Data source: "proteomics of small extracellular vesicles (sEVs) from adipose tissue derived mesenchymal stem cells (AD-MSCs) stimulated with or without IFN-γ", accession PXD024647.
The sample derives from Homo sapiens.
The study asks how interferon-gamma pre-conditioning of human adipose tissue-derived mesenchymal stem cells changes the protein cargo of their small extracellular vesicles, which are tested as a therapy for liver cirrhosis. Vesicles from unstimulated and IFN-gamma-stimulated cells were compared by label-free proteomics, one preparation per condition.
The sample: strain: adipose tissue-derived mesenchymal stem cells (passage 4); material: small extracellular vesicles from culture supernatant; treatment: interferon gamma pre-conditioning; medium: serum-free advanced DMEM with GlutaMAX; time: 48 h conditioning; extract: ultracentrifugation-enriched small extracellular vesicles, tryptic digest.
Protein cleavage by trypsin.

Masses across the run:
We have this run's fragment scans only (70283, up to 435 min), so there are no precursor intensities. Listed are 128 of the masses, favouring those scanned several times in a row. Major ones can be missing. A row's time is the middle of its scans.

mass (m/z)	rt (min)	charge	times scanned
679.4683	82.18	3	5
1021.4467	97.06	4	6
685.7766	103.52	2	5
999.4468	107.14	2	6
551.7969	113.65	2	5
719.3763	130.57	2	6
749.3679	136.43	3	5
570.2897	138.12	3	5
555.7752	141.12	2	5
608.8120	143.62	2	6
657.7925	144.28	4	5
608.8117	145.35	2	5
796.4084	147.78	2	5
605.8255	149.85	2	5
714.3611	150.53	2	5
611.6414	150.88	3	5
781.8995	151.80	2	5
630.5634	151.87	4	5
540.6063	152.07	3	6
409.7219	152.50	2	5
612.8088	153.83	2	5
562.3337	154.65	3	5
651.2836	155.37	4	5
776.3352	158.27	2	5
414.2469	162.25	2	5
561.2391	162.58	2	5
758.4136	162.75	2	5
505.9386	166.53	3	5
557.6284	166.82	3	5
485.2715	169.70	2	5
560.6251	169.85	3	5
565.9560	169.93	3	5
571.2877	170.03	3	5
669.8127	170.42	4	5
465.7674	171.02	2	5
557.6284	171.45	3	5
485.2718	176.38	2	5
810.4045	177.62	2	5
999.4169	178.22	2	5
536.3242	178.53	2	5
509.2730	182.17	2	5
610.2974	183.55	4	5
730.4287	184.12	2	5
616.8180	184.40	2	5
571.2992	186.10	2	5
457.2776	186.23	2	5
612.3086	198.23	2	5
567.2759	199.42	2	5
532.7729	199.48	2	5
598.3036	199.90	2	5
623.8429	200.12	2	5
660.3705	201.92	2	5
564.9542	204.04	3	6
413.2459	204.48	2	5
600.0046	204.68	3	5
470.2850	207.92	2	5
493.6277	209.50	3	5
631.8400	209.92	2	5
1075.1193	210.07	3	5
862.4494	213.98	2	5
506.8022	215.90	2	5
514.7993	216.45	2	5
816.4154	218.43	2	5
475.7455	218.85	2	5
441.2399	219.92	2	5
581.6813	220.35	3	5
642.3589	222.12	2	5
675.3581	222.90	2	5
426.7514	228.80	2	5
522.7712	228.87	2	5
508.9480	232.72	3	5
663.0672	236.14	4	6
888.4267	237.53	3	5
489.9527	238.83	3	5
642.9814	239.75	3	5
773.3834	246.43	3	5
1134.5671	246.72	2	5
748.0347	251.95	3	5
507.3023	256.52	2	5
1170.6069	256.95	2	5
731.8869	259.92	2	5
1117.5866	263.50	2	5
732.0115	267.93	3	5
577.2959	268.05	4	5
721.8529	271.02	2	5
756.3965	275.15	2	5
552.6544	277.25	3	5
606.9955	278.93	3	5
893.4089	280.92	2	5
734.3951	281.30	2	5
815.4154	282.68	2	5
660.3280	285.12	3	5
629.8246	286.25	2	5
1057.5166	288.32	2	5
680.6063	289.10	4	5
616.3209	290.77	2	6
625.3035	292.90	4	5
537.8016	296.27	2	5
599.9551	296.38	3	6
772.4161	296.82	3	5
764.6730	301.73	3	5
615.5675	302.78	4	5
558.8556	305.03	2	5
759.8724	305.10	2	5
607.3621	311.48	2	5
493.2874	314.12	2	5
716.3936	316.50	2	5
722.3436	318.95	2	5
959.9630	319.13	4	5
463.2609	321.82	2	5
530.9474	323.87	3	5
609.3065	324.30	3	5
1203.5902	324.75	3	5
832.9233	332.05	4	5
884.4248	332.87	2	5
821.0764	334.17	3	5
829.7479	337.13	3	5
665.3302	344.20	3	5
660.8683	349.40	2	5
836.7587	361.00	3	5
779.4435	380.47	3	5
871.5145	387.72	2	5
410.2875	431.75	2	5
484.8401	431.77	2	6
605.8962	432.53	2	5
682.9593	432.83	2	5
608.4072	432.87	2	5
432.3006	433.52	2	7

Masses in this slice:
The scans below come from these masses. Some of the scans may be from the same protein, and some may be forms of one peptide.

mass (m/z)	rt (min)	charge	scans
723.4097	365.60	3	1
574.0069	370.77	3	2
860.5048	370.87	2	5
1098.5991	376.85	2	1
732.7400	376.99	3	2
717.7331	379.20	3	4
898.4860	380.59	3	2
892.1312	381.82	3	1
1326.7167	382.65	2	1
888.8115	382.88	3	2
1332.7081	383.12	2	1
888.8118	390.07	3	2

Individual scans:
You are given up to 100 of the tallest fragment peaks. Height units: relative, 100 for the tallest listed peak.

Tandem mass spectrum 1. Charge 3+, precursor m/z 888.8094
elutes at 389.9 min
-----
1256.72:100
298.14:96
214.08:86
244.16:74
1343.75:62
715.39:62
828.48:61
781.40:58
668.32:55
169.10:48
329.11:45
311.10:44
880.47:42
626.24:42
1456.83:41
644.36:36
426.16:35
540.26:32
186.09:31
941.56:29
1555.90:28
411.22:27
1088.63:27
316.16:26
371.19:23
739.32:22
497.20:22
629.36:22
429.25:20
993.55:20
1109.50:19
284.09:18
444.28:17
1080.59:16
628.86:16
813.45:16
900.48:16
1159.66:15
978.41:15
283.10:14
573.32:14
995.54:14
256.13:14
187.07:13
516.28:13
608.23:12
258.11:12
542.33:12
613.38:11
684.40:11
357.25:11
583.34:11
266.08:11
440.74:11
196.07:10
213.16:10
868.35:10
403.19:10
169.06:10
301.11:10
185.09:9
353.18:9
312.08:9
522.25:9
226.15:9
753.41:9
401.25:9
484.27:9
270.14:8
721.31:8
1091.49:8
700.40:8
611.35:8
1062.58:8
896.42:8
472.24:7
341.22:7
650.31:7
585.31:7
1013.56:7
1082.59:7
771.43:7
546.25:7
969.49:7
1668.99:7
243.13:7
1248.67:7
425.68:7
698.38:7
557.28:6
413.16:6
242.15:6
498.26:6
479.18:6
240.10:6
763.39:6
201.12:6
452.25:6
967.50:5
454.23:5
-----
Candidate sequences:
#1 [Formyl]-NADPAELEQIVLSPAFILAAESLPK - 85%
#2 another sequence or form - 15%
Annotation: y2 244.16; y3 357.25; y4 444.28; y5 573.32; y6 644.36; y7 715.39; y8 828.48; y9 941.56; y10 1088.63; y11 1159.66; y12 1256.72; y12++ 628.86; y13 1343.75; y14 1456.83; y15 1555.90; y16 1668.99; b2 214.08; b3 329.11; b4 426.16; b5 497.20; b6 626.24; b7 739.32; b10 1109.50; y2-H2O 226.15; b2-H2O 196.07; b3-H2O 311.10; b5-H2O 479.18; b6-H2O 608.23; b7-H2O 721.31; b9-H2O 978.41; b10-H2O 1091.49; a2 186.09; a3 301.11; internal PA 169.10; internal SP 185.09; internal AD 187.07; internal LS 201.12; internal IV 213.16; internal EQ-H2O 240.10; internal QI 242.15; internal EL 243.13; internal SPA 256.13; internal EQ 258.11; internal PAE 298.14; internal PAF 316.16; internal QIV 341.22; internal LEQ-H2O 353.18; internal LEQ 371.19; internal SPAF 403.19; internal PAEL 411.22; internal DPAE 413.16; internal PAFI 429.25; internal LEQI 484.27; internal PAELE 540.26; internal PAFIL 542.33; internal PAELEQ 668.32; y12++ isotope 629.36

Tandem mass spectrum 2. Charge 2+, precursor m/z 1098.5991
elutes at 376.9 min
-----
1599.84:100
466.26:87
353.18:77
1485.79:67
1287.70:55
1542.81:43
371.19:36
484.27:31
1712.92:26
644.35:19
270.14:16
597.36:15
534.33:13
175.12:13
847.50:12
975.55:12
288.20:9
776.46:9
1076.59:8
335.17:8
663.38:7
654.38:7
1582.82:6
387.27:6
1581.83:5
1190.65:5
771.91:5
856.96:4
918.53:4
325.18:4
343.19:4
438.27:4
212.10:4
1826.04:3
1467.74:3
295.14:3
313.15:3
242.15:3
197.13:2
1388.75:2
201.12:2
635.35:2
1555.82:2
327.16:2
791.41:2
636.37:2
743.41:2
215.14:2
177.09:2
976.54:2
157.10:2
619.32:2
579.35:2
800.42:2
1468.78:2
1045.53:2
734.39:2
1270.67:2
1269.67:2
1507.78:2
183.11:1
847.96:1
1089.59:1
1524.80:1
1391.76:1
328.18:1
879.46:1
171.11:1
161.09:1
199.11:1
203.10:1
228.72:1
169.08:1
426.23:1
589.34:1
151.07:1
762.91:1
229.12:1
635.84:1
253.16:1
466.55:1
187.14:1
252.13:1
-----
Candidate sequences:
#1 [Formyl]-QLTLLGGPTPNTGAALEFVLR - 90%
Annotation: y1 175.12; y2 288.20; y3 387.27; y4 534.33; y5 663.38; y6 776.46; y7 847.50; y8 918.53; y9 975.55; y10 1076.59; y11 1190.65; y12 1287.70; y12++ 644.35; y13 1388.75; y14 1485.79; y14++ 743.41; y15 1542.81; y15++ 771.91; y16 1599.84; y16++ 800.42; y17 1712.92; y17++ 856.96; b2 270.14; b3 371.19; b4 484.27; b5 597.36; b6 654.38; y12-H2O 1269.67; y12-NH3 1270.67; y12-H2O++ 635.35; y12-NH3++ 635.84; y14-NH3 1468.78; y14-H2O++ 734.39; y15-H2O 1524.80; y15-H2O++ 762.91; y16-H2O 1581.83; y16-NH3 1582.82; y16-H2O++ 791.41; y17-H2O++ 847.96; b2-H2O 252.13; b3-H2O 353.18; b4-H2O 466.26; b5-H2O 579.35; b6-H2O 636.37; a2 242.15; a3 343.19; p-H2O++ 1089.59; internal LG 171.11; internal LT-CO 187.14; internal LT-H2O 197.13; internal PT 199.11; internal PN 212.10; internal LT 215.14; internal TPN-H2O 295.14; internal TPN 313.15; internal LGGP 325.18

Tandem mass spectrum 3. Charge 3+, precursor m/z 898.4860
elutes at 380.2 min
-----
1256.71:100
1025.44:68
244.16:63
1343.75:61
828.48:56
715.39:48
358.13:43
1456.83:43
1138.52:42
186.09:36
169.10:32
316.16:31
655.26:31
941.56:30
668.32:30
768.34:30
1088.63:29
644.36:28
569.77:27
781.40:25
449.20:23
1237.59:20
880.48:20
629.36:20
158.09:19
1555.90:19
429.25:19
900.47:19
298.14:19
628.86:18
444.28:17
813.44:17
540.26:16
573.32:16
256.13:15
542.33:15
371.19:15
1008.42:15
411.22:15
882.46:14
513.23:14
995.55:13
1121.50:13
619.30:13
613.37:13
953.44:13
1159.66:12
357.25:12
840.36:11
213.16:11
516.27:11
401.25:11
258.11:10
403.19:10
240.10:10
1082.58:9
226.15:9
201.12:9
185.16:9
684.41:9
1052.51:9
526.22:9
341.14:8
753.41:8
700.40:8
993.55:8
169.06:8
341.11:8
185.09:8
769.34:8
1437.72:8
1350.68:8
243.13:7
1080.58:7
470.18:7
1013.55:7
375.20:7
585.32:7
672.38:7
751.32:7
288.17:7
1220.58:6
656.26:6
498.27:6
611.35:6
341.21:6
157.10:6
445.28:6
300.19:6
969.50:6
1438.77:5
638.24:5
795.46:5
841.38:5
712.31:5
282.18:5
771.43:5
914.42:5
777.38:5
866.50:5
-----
Against scan 1, this peptide measures about 29.03 Da heavier. Shared peaks include that scan's y9, y10, y11, y12, y12++, y13, y14 and y15. Moved by the same mass: that scan's b3 to 358.13, b5 to 526.22, b6 to 655.26, b7 to 768.34, b10 to 1138.52.
Candidate sequences:
#1 NAD[Carbamidomethyl]PAELEQIVLSPAFILAAESLPK - 90%
Annotation: y2 244.16; y3 357.25; y4 444.28; y5 573.32; y6 644.36; y7 715.39; y8 828.48; y9 941.56; y10 1088.63; y11 1159.66; y12 1256.71; y12++ 628.86; y13 1343.75; y13++ 672.38; y14 1456.83; y15 1555.90; b2 186.09; b3 358.13; b5 526.22; b6 655.26; b7 768.34; b9 1025.44; b10 1138.52; b11 1237.59; b12 1350.68; b13 1437.72; y2-H2O 226.15; b2-NH3 169.06; b3-NH3 341.11; b6-NH3 638.24; b7-NH3 751.32; b9-NH3 1008.42; b10-NH3 1121.50; b11-NH3 1220.58; a2 158.09; internal PA 169.10; internal SP 185.09; internal IV-CO 185.16; internal LS 201.12; internal IV 213.16; internal EQ-H2O 240.10; internal EL 243.13; internal SPA 256.13; internal EQ 258.11; internal VLS-H2O 282.18; internal PAE 298.14; internal VLS 300.19; internal PAF 316.16; internal AD[Carbamidomethyl]P 341.14; internal QIV 341.21; internal LEQ 371.19; internal SPAF 403.19; internal PAEL 411.22; internal PAFI 429.25; internal AFIL 445.28; internal D[Carbamidomethyl]PAE 470.18; internal PAELE 540.26; internal PAFIL 542.33; internal PAELEQ 668.32; y12++ isotope 629.36

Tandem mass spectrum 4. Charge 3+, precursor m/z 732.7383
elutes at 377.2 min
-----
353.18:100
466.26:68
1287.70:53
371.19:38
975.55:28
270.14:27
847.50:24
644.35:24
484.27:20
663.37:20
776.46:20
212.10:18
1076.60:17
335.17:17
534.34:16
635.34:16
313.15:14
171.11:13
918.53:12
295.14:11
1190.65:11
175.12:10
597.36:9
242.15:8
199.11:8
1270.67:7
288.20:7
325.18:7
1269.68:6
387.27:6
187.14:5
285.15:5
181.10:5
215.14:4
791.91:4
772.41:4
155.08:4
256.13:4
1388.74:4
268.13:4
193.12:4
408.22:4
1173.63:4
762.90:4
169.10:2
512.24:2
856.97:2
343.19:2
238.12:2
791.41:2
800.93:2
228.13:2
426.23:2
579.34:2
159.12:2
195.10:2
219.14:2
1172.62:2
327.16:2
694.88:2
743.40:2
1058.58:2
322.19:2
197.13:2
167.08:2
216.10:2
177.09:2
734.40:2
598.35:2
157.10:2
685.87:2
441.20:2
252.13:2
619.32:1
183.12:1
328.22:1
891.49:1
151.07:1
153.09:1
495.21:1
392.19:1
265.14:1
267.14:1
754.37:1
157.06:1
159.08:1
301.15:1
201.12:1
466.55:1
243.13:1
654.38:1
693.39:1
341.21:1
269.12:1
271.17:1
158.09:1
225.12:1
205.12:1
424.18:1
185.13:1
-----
Same neutral mass as scan 2, at another charge and at about the same time. Recurring here: scan 2's y9, y10, y11, y12, y12++, y13, y14++ and y17++.
Candidate sequences:
#1 [Formyl]-QLTLLGGPTPNTGAALEFVLR - 90%
Annotation: y1 175.12; y2 288.20; y3 387.27; y4 534.34; y5 663.37; y6 776.46; y7 847.50; y8 918.53; y9 975.55; y10 1076.60; y11 1190.65; y12 1287.70; y12++ 644.35; y13 1388.74; y13++ 694.88; y14++ 743.40; y17++ 856.97; b1 157.06; b2 270.14; b3 371.19; b4 484.27; b5 597.36; b6 654.38; y1-NH3 158.09; y2-NH3 271.17; y10-H2O 1058.58; y11-H2O 1172.62; y11-NH3 1173.63; y12-H2O 1269.68; y12-NH3 1270.67; y12-H2O++ 635.34; y13-H2O++ 685.87; y14-H2O++ 734.40; y15-H2O++ 762.90; y16-H2O++ 791.41; y16-NH3++ 791.91; b2-H2O 252.13; b3-H2O 353.18; b4-H2O 466.26; b5-H2O 579.34; b7-H2O 693.39; b9-H2O 891.49; a2 242.15; a3 343.19; internal GP 155.08; internal TG 159.08; internal LG 171.11; internal PT-H2O 181.10; internal LT-CO 187.14; internal LT-H2O 197.13; internal PT 199.11; internal PN 212.10; internal LT 215.14; internal NT 216.10; internal LE-H2O 225.12; internal LGG 228.13; internal GPT-H2O 238.12; internal LE 243.13; internal GPT 256.13; internal TPN-H2O 295.14; internal TGAA 301.15; internal TPN 313.15; internal LGGP 325.18; internal LTL 328.22; internal LLGG 341.21; internal PNTGA 441.20; internal PNTGAA 512.24

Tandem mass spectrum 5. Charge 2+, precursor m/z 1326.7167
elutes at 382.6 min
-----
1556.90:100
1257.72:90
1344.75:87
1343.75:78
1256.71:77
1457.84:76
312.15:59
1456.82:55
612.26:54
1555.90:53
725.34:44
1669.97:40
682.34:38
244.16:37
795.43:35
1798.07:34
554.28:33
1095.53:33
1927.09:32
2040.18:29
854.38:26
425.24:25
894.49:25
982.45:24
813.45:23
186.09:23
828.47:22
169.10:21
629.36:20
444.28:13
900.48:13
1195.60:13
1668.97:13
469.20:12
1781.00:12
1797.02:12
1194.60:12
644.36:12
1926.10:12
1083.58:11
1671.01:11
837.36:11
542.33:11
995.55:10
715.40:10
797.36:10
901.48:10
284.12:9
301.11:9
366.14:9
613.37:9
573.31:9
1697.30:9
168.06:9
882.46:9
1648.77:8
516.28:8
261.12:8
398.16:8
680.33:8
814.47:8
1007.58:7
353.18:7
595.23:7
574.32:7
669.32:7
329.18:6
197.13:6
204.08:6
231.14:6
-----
Candidate sequences: unidentified

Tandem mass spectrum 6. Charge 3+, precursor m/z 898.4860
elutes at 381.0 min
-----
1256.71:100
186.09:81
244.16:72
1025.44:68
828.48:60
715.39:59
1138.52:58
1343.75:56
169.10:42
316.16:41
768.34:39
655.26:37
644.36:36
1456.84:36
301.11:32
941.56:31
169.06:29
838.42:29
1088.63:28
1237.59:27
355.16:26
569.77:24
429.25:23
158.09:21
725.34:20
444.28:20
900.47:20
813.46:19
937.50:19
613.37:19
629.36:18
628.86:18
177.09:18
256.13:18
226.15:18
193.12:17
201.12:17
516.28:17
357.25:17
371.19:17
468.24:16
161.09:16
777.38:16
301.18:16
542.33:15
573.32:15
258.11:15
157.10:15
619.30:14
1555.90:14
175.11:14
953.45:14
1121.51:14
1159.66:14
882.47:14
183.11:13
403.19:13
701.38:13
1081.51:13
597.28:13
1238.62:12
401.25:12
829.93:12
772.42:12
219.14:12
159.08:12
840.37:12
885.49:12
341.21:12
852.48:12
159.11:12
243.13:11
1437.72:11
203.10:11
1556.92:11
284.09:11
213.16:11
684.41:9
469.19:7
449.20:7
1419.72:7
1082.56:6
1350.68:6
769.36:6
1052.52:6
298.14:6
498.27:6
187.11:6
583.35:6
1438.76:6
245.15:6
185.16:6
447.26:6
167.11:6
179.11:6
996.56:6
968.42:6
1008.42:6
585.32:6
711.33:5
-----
Same precursor as scan 3. A modification may sit on another residue here, which would move the fragments between the two sites. Shared peaks include that scan's y9, y10, y11, y12, y12++, y13, y14 and y15.
Candidate sequences:
#1 NADPAE[Carbamidomethyl]LEQIVLSPAFILAAESLPK - 75%
#2 another sequence or form - 25%
Annotation: y2 244.16; y3 357.25; y4 444.28; y5 573.32; y6 644.36; y7 715.39; y8 828.48; y9 941.56; y10 1088.63; y11 1159.66; y12 1256.71; y12++ 628.86; y13 1343.75; y14 1456.84; y15 1555.90; b2 186.09; b3 301.11; b5 469.19; b6 655.26; b7 768.34; b9 1025.44; b10 1138.52; b11 1237.59; b12 1350.68; b13 1437.72; y2-H2O 226.15; b2-NH3 169.06; b3-NH3 284.09; b9-NH3 1008.42; b10-NH3 1121.51; a2 158.09; internal PA 169.10; internal IV-CO 185.16; internal LS 201.12; internal IV 213.16; internal LE 243.13; internal SPA 256.13; internal AE[Carbamidomethyl] 258.11; internal PAF 316.16; internal PAE[Carbamidomethyl] 355.16; internal AE[Carbamidomethyl]L 371.19; internal SPAF 403.19; internal PAFI 429.25; internal PAE[Carbamidomethyl]L 468.24; internal PAFIL 542.33; internal PAE[Carbamidomethyl]LE 597.28; internal PAFILA 613.37; internal PAE[Carbamidomethyl]LEQ 725.34; y12++ isotope 629.36

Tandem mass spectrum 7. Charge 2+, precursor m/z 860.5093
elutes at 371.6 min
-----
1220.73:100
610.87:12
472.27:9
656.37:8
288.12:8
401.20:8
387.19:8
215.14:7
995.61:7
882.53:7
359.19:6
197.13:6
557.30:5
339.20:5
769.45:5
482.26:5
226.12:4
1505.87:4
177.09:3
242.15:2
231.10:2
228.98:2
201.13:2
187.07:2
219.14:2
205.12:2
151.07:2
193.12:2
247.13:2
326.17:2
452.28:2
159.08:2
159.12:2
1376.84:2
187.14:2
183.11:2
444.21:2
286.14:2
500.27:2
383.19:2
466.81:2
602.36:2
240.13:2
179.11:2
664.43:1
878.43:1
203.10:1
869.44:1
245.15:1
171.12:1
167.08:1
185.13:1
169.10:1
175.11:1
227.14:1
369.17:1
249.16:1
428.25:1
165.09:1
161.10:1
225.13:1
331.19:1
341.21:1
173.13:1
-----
Candidate sequences:
#1 ITEGVPQLLIVLTAD[Dehydrated]R - 45%
#2 ITEGVPQLLIVLT[Dehydrated]ADR - 40%
#3 another sequence or form - 15%
Same sequence; the site is what is uncertain.
Annotation for the first candidate: y4 444.21; y5 557.30; y6 656.37; y7 769.45; y8 882.53; y9 995.61; y11 1220.73; y11++ 610.87; y13 1376.84; y14 1505.87; b2 215.14; b4 401.20; b5 500.27; y11-NH3++ 602.36; b2-H2O 197.13; b3-H2O 326.17; b4-H2O 383.19; b5-H2O 482.26; a2 187.14; a5 472.27; internal EG 187.07; internal PQ 226.12; internal TE 231.10; internal QL 242.15; internal EGV 286.14; internal TEG 288.12; internal PQL 339.20; internal TEGV 387.19; internal PQLL 452.28; internal PQLLIV 664.43

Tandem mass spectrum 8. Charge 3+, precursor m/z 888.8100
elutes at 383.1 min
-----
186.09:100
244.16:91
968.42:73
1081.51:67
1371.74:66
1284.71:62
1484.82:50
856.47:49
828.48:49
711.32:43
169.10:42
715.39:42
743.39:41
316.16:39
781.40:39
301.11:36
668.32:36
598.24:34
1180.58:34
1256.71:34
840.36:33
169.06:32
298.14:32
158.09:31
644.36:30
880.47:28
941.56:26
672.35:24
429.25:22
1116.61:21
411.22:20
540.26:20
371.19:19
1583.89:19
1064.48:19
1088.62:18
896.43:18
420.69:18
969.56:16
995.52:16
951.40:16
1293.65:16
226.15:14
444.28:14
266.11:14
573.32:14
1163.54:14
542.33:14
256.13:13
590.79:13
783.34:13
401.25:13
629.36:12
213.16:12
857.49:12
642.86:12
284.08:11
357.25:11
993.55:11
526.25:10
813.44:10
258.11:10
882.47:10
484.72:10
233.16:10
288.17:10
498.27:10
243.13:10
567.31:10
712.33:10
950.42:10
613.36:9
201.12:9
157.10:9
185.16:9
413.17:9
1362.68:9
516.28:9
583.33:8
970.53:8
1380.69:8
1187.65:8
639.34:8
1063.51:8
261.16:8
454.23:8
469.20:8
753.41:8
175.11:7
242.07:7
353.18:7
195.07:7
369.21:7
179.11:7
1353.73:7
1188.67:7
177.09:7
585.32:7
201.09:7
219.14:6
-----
Candidate sequences: unassigned

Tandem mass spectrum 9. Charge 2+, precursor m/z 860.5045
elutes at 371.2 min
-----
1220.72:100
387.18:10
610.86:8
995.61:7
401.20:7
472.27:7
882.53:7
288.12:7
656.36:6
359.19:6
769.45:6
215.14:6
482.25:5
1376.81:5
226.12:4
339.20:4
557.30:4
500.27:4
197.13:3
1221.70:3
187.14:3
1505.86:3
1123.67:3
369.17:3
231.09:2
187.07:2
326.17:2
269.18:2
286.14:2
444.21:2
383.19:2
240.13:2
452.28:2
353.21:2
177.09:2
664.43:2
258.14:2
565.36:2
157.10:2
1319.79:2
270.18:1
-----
Candidate sequences:
#1 ITEGVPQLLIVLTAD[Dehydrated]R - 45%
#2 ITEGVPQLLIVLT[Dehydrated]ADR - 40%
#3 another sequence or form - 15%
Same sequence; the site is what is uncertain.
Annotation for the first candidate: y4 444.21; y5 557.30; y6 656.36; y7 769.45; y8 882.53; y9 995.61; y10 1123.67; y11 1220.72; y11++ 610.86; y12 1319.79; y13 1376.81; y14 1505.86; b2 215.14; b4 401.20; b5 500.27; b2-H2O 197.13; b3-H2O 326.17; b4-H2O 383.19; b5-H2O 482.25; a2 187.14; a5 472.27; internal EG 187.07; internal PQ 226.12; internal TE 231.09; internal EGV 286.14; internal TEG 288.12; internal PQL 339.20; internal TEGV 387.18; internal PQLL 452.28; internal PQLLI 565.36; internal PQLLIV 664.43

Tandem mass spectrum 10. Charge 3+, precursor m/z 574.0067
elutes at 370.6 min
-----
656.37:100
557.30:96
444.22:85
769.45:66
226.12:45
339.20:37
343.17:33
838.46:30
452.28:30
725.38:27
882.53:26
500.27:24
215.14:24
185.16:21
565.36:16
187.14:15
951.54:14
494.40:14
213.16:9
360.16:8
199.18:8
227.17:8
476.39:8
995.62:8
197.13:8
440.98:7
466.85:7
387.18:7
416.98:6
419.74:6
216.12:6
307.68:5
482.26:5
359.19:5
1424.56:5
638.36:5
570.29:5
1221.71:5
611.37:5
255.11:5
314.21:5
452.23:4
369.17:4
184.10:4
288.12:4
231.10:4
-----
Candidate sequences:
#1 ITEGVPQLLIVLTAD[Dehydrated]R - 85%
#2 another sequence or form - 15%
Annotation: y3 343.17; y4 444.22; y5 557.30; y6 656.37; y7 769.45; y8 882.53; y9 995.62; b2 215.14; b5 500.27; b7 725.38; b8 838.46; b9 951.54; y2-NH3 255.11; y6-H2O 638.36; b2-H2O 197.13; b5-H2O 482.26; a2 187.14; internal IV-CO 185.16; internal LL-CO 199.18; internal IV 213.16; internal PQ 226.12; internal LL 227.17; internal TE 231.10; internal TEG 288.12; internal VLT 314.21; internal PQL 339.20; internal TEGV 387.18; internal PQLL 452.28; internal PQLLI 565.36

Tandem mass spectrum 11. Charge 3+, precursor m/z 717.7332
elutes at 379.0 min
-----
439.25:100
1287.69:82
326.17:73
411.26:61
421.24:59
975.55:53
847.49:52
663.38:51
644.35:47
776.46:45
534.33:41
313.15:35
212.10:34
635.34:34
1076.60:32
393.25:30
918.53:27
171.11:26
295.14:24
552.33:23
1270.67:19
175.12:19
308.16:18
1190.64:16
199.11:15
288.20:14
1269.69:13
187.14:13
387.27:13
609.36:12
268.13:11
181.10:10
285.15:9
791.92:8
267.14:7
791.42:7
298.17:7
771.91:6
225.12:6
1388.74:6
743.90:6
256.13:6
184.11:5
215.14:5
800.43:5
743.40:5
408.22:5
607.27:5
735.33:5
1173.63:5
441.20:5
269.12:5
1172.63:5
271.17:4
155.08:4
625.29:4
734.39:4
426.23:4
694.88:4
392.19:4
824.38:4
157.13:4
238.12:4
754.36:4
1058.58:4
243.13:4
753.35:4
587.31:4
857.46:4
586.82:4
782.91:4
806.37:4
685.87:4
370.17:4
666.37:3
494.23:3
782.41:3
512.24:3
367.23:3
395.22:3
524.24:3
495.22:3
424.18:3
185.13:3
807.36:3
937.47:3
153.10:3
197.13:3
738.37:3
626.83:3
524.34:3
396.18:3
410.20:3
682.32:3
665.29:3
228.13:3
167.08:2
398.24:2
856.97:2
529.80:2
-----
Compared with scan 2, the neutral mass is about 45.01 Da lighter. The peaks in common include that scan's y10, y11, y12, y12++, y13, y14++, y15++ and y17++. Shifted by that mass: scan 2's b6 to 609.36.
Candidate sequences:
#1 [Gln->pyro-Glu]-QLTLLGGPTPNTGAALEFVLR - 99%
Annotation: y1 175.12; y2 288.20; y3 387.27; y4 534.33; y5 663.38; y6 776.46; y7 847.49; y8 918.53; y9 975.55; y10 1076.60; y11 1190.64; y12 1287.69; y12++ 644.35; y13 1388.74; y13++ 694.88; y14++ 743.40; y15++ 771.91; y17++ 856.97; b2 225.12; b3 326.17; b4 439.25; b5 552.33; b6 609.36; b7 666.37; y2-NH3 271.17; y10-H2O 1058.58; y10-H2O++ 529.80; y11-H2O 1172.63; y11-H2O++ 586.82; y11-NH3++ 587.31; y12-H2O 1269.69; y12-NH3 1270.67; y12-H2O++ 635.34; y13-H2O++ 685.87; y14-H2O++ 734.39; y16-H2O++ 791.42; b3-H2O 308.16; b4-H2O 421.24; a2 197.13; a3 298.17; a4 411.26; a5 524.34; internal GP 155.08; internal AL-CO 157.13; internal LG 171.11; internal PT-H2O 181.10; internal PN-CO 184.11; internal AL 185.13; internal LT-CO 187.14; internal PT 199.11; internal PN 212.10; internal LT 215.14; internal LGG 228.13; internal GPT-H2O 238.12; internal LE 243.13; internal GPT 256.13; internal TPN-H2O 295.14; internal TPN 313.15; internal PNTG 370.17; internal PTPN 410.20; internal PNTGA 441.20; internal PNTGAA 512.24; y14++ isotope 743.90; y16-H2O++ isotope 791.92; y17++ isotope 857.46; y11-H2O isotope 1173.63

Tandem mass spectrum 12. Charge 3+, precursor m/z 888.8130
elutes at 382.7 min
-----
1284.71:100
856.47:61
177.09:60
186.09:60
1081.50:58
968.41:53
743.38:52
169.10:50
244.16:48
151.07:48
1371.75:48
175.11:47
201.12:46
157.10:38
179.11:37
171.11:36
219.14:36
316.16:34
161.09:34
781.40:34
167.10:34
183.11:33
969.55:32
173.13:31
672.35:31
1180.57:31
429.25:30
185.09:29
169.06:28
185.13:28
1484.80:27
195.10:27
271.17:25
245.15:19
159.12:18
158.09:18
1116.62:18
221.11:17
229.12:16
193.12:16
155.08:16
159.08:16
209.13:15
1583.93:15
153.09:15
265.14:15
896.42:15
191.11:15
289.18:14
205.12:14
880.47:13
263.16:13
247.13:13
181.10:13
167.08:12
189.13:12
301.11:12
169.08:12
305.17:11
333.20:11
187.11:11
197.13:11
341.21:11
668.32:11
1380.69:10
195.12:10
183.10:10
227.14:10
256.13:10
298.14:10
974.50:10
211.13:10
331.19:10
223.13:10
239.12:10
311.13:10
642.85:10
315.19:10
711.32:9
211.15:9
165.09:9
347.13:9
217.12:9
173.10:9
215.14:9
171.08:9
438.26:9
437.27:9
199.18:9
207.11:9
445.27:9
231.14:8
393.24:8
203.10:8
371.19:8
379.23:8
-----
Candidate sequences:
#1 NADPAELEQIVLSPAFILAAES[Formyl]LPK - 85%
#2 another sequence or form - 15%
Annotation: y2 244.16; y6 672.35; y7 743.38; y8 856.47; y9 969.55; y10 1116.62; y12 1284.71; y12++ 642.85; y13 1371.75; y14 1484.80; b2 186.09; b3 301.11; b7 711.32; b9 968.41; b10 1081.50; b11 1180.57; b13 1380.69; y2-NH3 227.14; b2-NH3 169.06; a2 158.09; internal SPA 256.13; internal PAE 298.14; internal PAF 316.16; internal LEQ 371.19; internal PAFI 429.25; internal PAELEQ 668.32

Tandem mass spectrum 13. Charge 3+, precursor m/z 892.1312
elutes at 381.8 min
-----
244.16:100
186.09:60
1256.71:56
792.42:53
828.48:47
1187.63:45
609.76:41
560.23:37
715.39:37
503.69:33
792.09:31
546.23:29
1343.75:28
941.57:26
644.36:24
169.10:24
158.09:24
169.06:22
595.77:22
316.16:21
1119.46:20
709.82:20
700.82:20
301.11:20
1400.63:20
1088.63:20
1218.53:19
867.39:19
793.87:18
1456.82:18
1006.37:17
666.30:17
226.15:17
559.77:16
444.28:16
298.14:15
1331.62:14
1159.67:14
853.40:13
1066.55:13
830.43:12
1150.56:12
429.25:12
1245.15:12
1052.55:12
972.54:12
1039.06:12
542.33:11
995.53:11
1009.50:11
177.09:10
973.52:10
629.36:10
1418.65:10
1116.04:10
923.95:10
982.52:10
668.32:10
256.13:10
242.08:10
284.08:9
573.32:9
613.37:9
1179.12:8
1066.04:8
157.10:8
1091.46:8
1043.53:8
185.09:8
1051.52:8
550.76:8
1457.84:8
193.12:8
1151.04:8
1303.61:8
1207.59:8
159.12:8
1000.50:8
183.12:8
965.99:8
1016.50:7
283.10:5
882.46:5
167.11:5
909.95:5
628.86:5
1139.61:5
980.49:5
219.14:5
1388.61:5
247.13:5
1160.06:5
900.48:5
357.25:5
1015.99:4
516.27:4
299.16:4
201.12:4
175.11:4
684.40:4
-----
Compared with scan 3, the neutral mass is about 19.06 Da lighter. Shared peaks include scan 3's y8, y9, y10, y11, y12, y12++, y13 and y14. Moved by the same mass: scan 3's b9 to 1006.37, b10 to 1119.46, b11 to 1218.53, b12 to 1331.62, b13 to 1418.65.
Candidate sequences:
#1 NADPAELEQIVLSPAFILAAESLPK plus a calcium ion in place of two protons (+37.947 Da), site not determined - 90%
Annotation: y2 244.16; y3 357.25; y4 444.28; y5 573.32; y6 644.36; y7 715.39; y8 828.48; y9 941.57; y10 1088.63; y11 1159.67; y12 1256.71; y12++ 628.86; y13 1343.75; y14 1456.82; y18++ 982.52; y19++ 1039.06; y22++ 1187.63; y22+++ 792.09; y23++ 1245.15; y23+++ 830.43; b2 186.09; b3 301.11; b9 1006.37; b10 1119.46; b11 1218.53; b12 1331.62; b13 1418.65; y2-H2O 226.15; y18-H2O++ 973.52; y22-NH3++ 1179.12; b2-NH3 169.06; b3-H2O 283.10; b3-NH3 284.08; b13-H2O 1400.63; a2 158.09; a10 1091.46; a12 1303.61; internal PA 169.10; internal SP 185.09; internal LS 201.12; internal SPA 256.13; internal PAE 298.14; internal PAF 316.16; internal PAFI 429.25; internal PAFIL 542.33; internal PAFILA 613.37; y22+++ isotope 792.42

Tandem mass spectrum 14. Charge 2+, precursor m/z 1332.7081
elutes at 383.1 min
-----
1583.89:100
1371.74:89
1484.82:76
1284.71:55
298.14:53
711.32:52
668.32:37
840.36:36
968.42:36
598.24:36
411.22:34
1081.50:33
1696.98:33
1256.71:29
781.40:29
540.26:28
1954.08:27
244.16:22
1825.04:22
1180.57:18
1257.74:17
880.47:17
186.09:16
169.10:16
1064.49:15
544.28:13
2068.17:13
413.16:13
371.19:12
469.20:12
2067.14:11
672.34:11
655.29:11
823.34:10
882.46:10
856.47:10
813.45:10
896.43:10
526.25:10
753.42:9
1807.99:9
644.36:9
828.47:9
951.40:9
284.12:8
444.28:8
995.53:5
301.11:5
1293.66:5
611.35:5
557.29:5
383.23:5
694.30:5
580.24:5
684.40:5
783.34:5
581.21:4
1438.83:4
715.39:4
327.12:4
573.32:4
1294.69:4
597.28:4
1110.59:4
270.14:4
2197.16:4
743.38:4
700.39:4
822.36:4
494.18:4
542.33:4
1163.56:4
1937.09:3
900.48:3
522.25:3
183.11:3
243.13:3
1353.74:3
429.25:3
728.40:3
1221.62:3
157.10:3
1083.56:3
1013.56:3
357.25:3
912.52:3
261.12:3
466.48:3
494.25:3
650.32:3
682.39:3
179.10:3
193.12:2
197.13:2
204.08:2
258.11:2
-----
Candidate sequences:
#1 NADPAELEQIVLS[Formyl]PAFILAAESLPK - 45%
#2 another sequence or form - 55%
Annotation: y2 244.16; y3 357.25; y4 444.28; y5 573.32; y6 644.36; y7 715.39; y8 828.47; y12 1256.71; y13 1371.74; y14 1484.82; y15 1583.89; y16 1696.98; y17 1825.04; y18 1954.08; y19 2067.14; b2 186.09; b3 301.11; b5 469.20; b6 598.24; b7 711.32; b8 840.36; b9 968.42; b10 1081.50; b11 1180.57; b12 1293.66; y13-H2O 1353.74; y17-NH3 1807.99; b6-H2O 580.24; b6-NH3 581.21; b7-NH3 694.30; b8-H2O 822.36; b8-NH3 823.34; b9-NH3 951.40; b10-NH3 1064.49; b11-NH3 1163.56; internal PA 169.10; internal EL 243.13; internal EQ 258.11; internal ADP 284.12; internal PAE 298.14; internal LEQ 371.19; internal PAEL 411.22; internal DPAE 413.16; internal PAFI 429.25; internal PAELE 540.26; internal PAFIL 542.33; internal PAELEQ 668.32

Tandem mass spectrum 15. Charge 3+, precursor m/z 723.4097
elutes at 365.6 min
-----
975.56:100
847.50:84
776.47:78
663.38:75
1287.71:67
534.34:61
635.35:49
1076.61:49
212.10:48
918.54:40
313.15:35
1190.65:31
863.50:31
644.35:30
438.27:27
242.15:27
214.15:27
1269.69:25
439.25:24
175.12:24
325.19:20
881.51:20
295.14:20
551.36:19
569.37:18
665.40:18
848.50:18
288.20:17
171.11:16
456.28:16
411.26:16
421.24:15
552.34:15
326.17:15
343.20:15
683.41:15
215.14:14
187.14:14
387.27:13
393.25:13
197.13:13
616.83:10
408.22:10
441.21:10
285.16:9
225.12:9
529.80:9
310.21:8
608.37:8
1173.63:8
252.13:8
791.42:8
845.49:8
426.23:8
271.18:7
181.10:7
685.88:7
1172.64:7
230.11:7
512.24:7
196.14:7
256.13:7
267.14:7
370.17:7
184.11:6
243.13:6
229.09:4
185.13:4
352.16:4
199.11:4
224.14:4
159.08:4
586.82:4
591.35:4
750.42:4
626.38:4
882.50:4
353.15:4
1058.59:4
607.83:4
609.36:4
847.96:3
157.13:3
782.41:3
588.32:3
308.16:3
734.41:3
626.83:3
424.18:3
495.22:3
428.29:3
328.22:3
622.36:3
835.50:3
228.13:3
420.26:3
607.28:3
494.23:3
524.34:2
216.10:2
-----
Relative to scan 11, this peptide measures about 17.03 Da heavier. Recurring here: scan 11's y6, y7, y8, y9, y10, y11, y12 and y12++. Moved by the same mass: scan 11's b2 to 242.15, b3 to 343.20, b4 to 456.28, b5 to 569.37, b6 to 626.38.
Candidate sequences:
#1 QLTLLGGPTPNTGAALEFVLR - 99%
Annotation: y1 175.12; y2 288.20; y3 387.27; y4 534.34; y5 663.38; y6 776.47; y7 847.50; y8 918.54; y9 975.56; y10 1076.61; y11 1190.65; y12 1287.71; y12++ 644.35; b2 242.15; b3 343.20; b4 456.28; b5 569.37; b6 626.38; b7 683.41; b9 881.51; y2-NH3 271.18; y10-H2O 1058.59; y10-H2O++ 529.80; y11-H2O 1172.64; y11-NH3 1173.63; y11-H2O++ 586.82; y12-H2O 1269.69; y12-H2O++ 635.35; y13-H2O++ 685.88; y14-H2O++ 734.41; y16-H2O++ 791.42; y17-H2O++ 847.96; b2-H2O 224.14; b2-NH3 225.12; b3-H2O 325.19; b3-NH3 326.17; b4-H2O 438.27; b4-NH3 439.25; b5-H2O 551.36; b5-NH3 552.34; b6-H2O 608.37; b6-NH3 609.36; b7-H2O 665.40; b9-H2O 863.50; a2 214.15; a4 428.29; internal AL-CO 157.13; internal TG 159.08; internal LG 171.11; internal PT-H2O 181.10; internal PN-CO 184.11; internal AL 185.13; internal LT-CO 187.14; internal LT-H2O 197.13; internal PT 199.11; internal PN 212.10; internal LT 215.14; internal NT 216.10; internal LGG 228.13; internal TGA 230.11; internal LE 243.13; internal GPT 256.13; internal TPN-H2O 295.14; internal LTL-H2O 310.21; internal TPN 313.15; internal LTL 328.22; internal PNTG 370.17; internal PNTGA 441.21; internal PNTGAA 512.24

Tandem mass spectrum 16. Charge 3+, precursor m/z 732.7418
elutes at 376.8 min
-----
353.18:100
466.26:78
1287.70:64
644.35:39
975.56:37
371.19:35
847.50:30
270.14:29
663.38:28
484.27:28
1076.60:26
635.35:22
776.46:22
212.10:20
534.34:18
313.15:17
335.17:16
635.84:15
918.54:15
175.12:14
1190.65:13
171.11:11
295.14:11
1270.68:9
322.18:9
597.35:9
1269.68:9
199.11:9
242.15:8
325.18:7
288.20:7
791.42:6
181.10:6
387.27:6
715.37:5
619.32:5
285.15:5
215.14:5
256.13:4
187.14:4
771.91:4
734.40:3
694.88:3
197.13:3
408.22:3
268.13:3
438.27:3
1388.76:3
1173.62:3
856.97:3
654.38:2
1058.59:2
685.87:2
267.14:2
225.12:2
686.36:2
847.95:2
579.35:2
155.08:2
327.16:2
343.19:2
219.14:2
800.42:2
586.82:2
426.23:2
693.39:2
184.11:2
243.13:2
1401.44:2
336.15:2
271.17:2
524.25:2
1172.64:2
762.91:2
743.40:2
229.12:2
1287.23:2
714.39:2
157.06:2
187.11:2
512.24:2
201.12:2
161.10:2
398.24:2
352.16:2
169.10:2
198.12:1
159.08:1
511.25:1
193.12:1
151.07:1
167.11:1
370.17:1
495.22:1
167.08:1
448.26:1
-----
The same precursor as scan 4 and at about the same time. The peaks in common include scan 4's y9, y10, y11, y12, y12++, y13++, y14++ and y17++.
Candidate sequences:
#1 [Formyl]-QLTLLGGPTPNTGAALEFVLR - 90%
Annotation: y1 175.12; y2 288.20; y3 387.27; y4 534.34; y5 663.38; y6 776.46; y7 847.50; y8 918.54; y9 975.56; y10 1076.60; y11 1190.65; y12 1287.70; y12++ 644.35; y13++ 694.88; y14++ 743.40; y15++ 771.91; y16++ 800.42; y17++ 856.97; b1 157.06; b2 270.14; b3 371.19; b4 484.27; b5 597.35; b6 654.38; y2-NH3 271.17; y10-H2O 1058.59; y11-H2O 1172.64; y11-NH3 1173.62; y11-H2O++ 586.82; y12-H2O 1269.68; y12-NH3 1270.68; y12-H2O++ 635.35; y12-NH3++ 635.84; y13-H2O++ 685.87; y13-NH3++ 686.36; y14-H2O++ 734.40; y15-H2O++ 762.91; y17-H2O++ 847.95; b3-H2O 353.18; b4-H2O 466.26; b5-H2O 579.35; b7-H2O 693.39; a2 242.15; a3 343.19; internal GP 155.08; internal TG 159.08; internal LG 171.11; internal PT-H2O 181.10; internal PN-CO 184.11; internal LT-CO 187.14; internal LT-H2O 197.13; internal PT 199.11; internal PN 212.10; internal LT 215.14; internal LE-H2O 225.12; internal LE 243.13; internal GPT 256.13; internal TPN-H2O 295.14; internal TPN 313.15; internal LGGP 325.18; internal PNTG 370.17; internal PTPNT 511.25; internal PNTGAA 512.24

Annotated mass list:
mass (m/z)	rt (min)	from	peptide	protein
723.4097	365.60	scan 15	QLTLLGGPTPNTGAALEFVLR	COL6A3
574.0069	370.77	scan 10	ITEGVPQLLIVLTAD[Dehydrated]R	COL6A3
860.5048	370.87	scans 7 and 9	ITEGVPQLLIVLTAD[Dehydrated]R (site uncertain)	COL6A3
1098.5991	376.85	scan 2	[Formyl]-QLTLLGGPTPNTGAALEFVLR	COL6A3
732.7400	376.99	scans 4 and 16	[Formyl]-QLTLLGGPTPNTGAALEFVLR	COL6A3
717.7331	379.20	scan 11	[Gln->pyro-Glu]-QLTLLGGPTPNTGAALEFVLR	COL6A3
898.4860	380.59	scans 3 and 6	NAD[Carbamidomethyl]PAELEQIVLSPAFILAAESLPK	COL6A3
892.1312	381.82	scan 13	NADPAELEQIVLSPAFILAAESLPK plus a calcium ion in place of two protons (+37.947 Da), site not determined	COL6A3
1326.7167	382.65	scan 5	no label	-
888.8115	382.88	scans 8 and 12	NADPAELEQIVLSPAFILAAES[Formyl]LPK	COL6A3
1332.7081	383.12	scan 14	NADPAELEQIVLS[Formyl]PAFILAAESLPK (only a guess)	COL6A3, if the peptide is right
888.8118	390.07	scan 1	[Formyl]-NADPAELEQIVLSPAFILAAESLPK	COL6A3

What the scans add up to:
- Scans 1, 2, 3, 4, 7, 9, 10, 11, 12, 13, 15 and 16: 3 peptides of Collagen alpha-3(VI) chain (COL6A3, P12111). These scans cover residues 977-1001, 1097-1117 and 1128-1143 of its 3177 residues. Scans 6 and 14 may belong here too.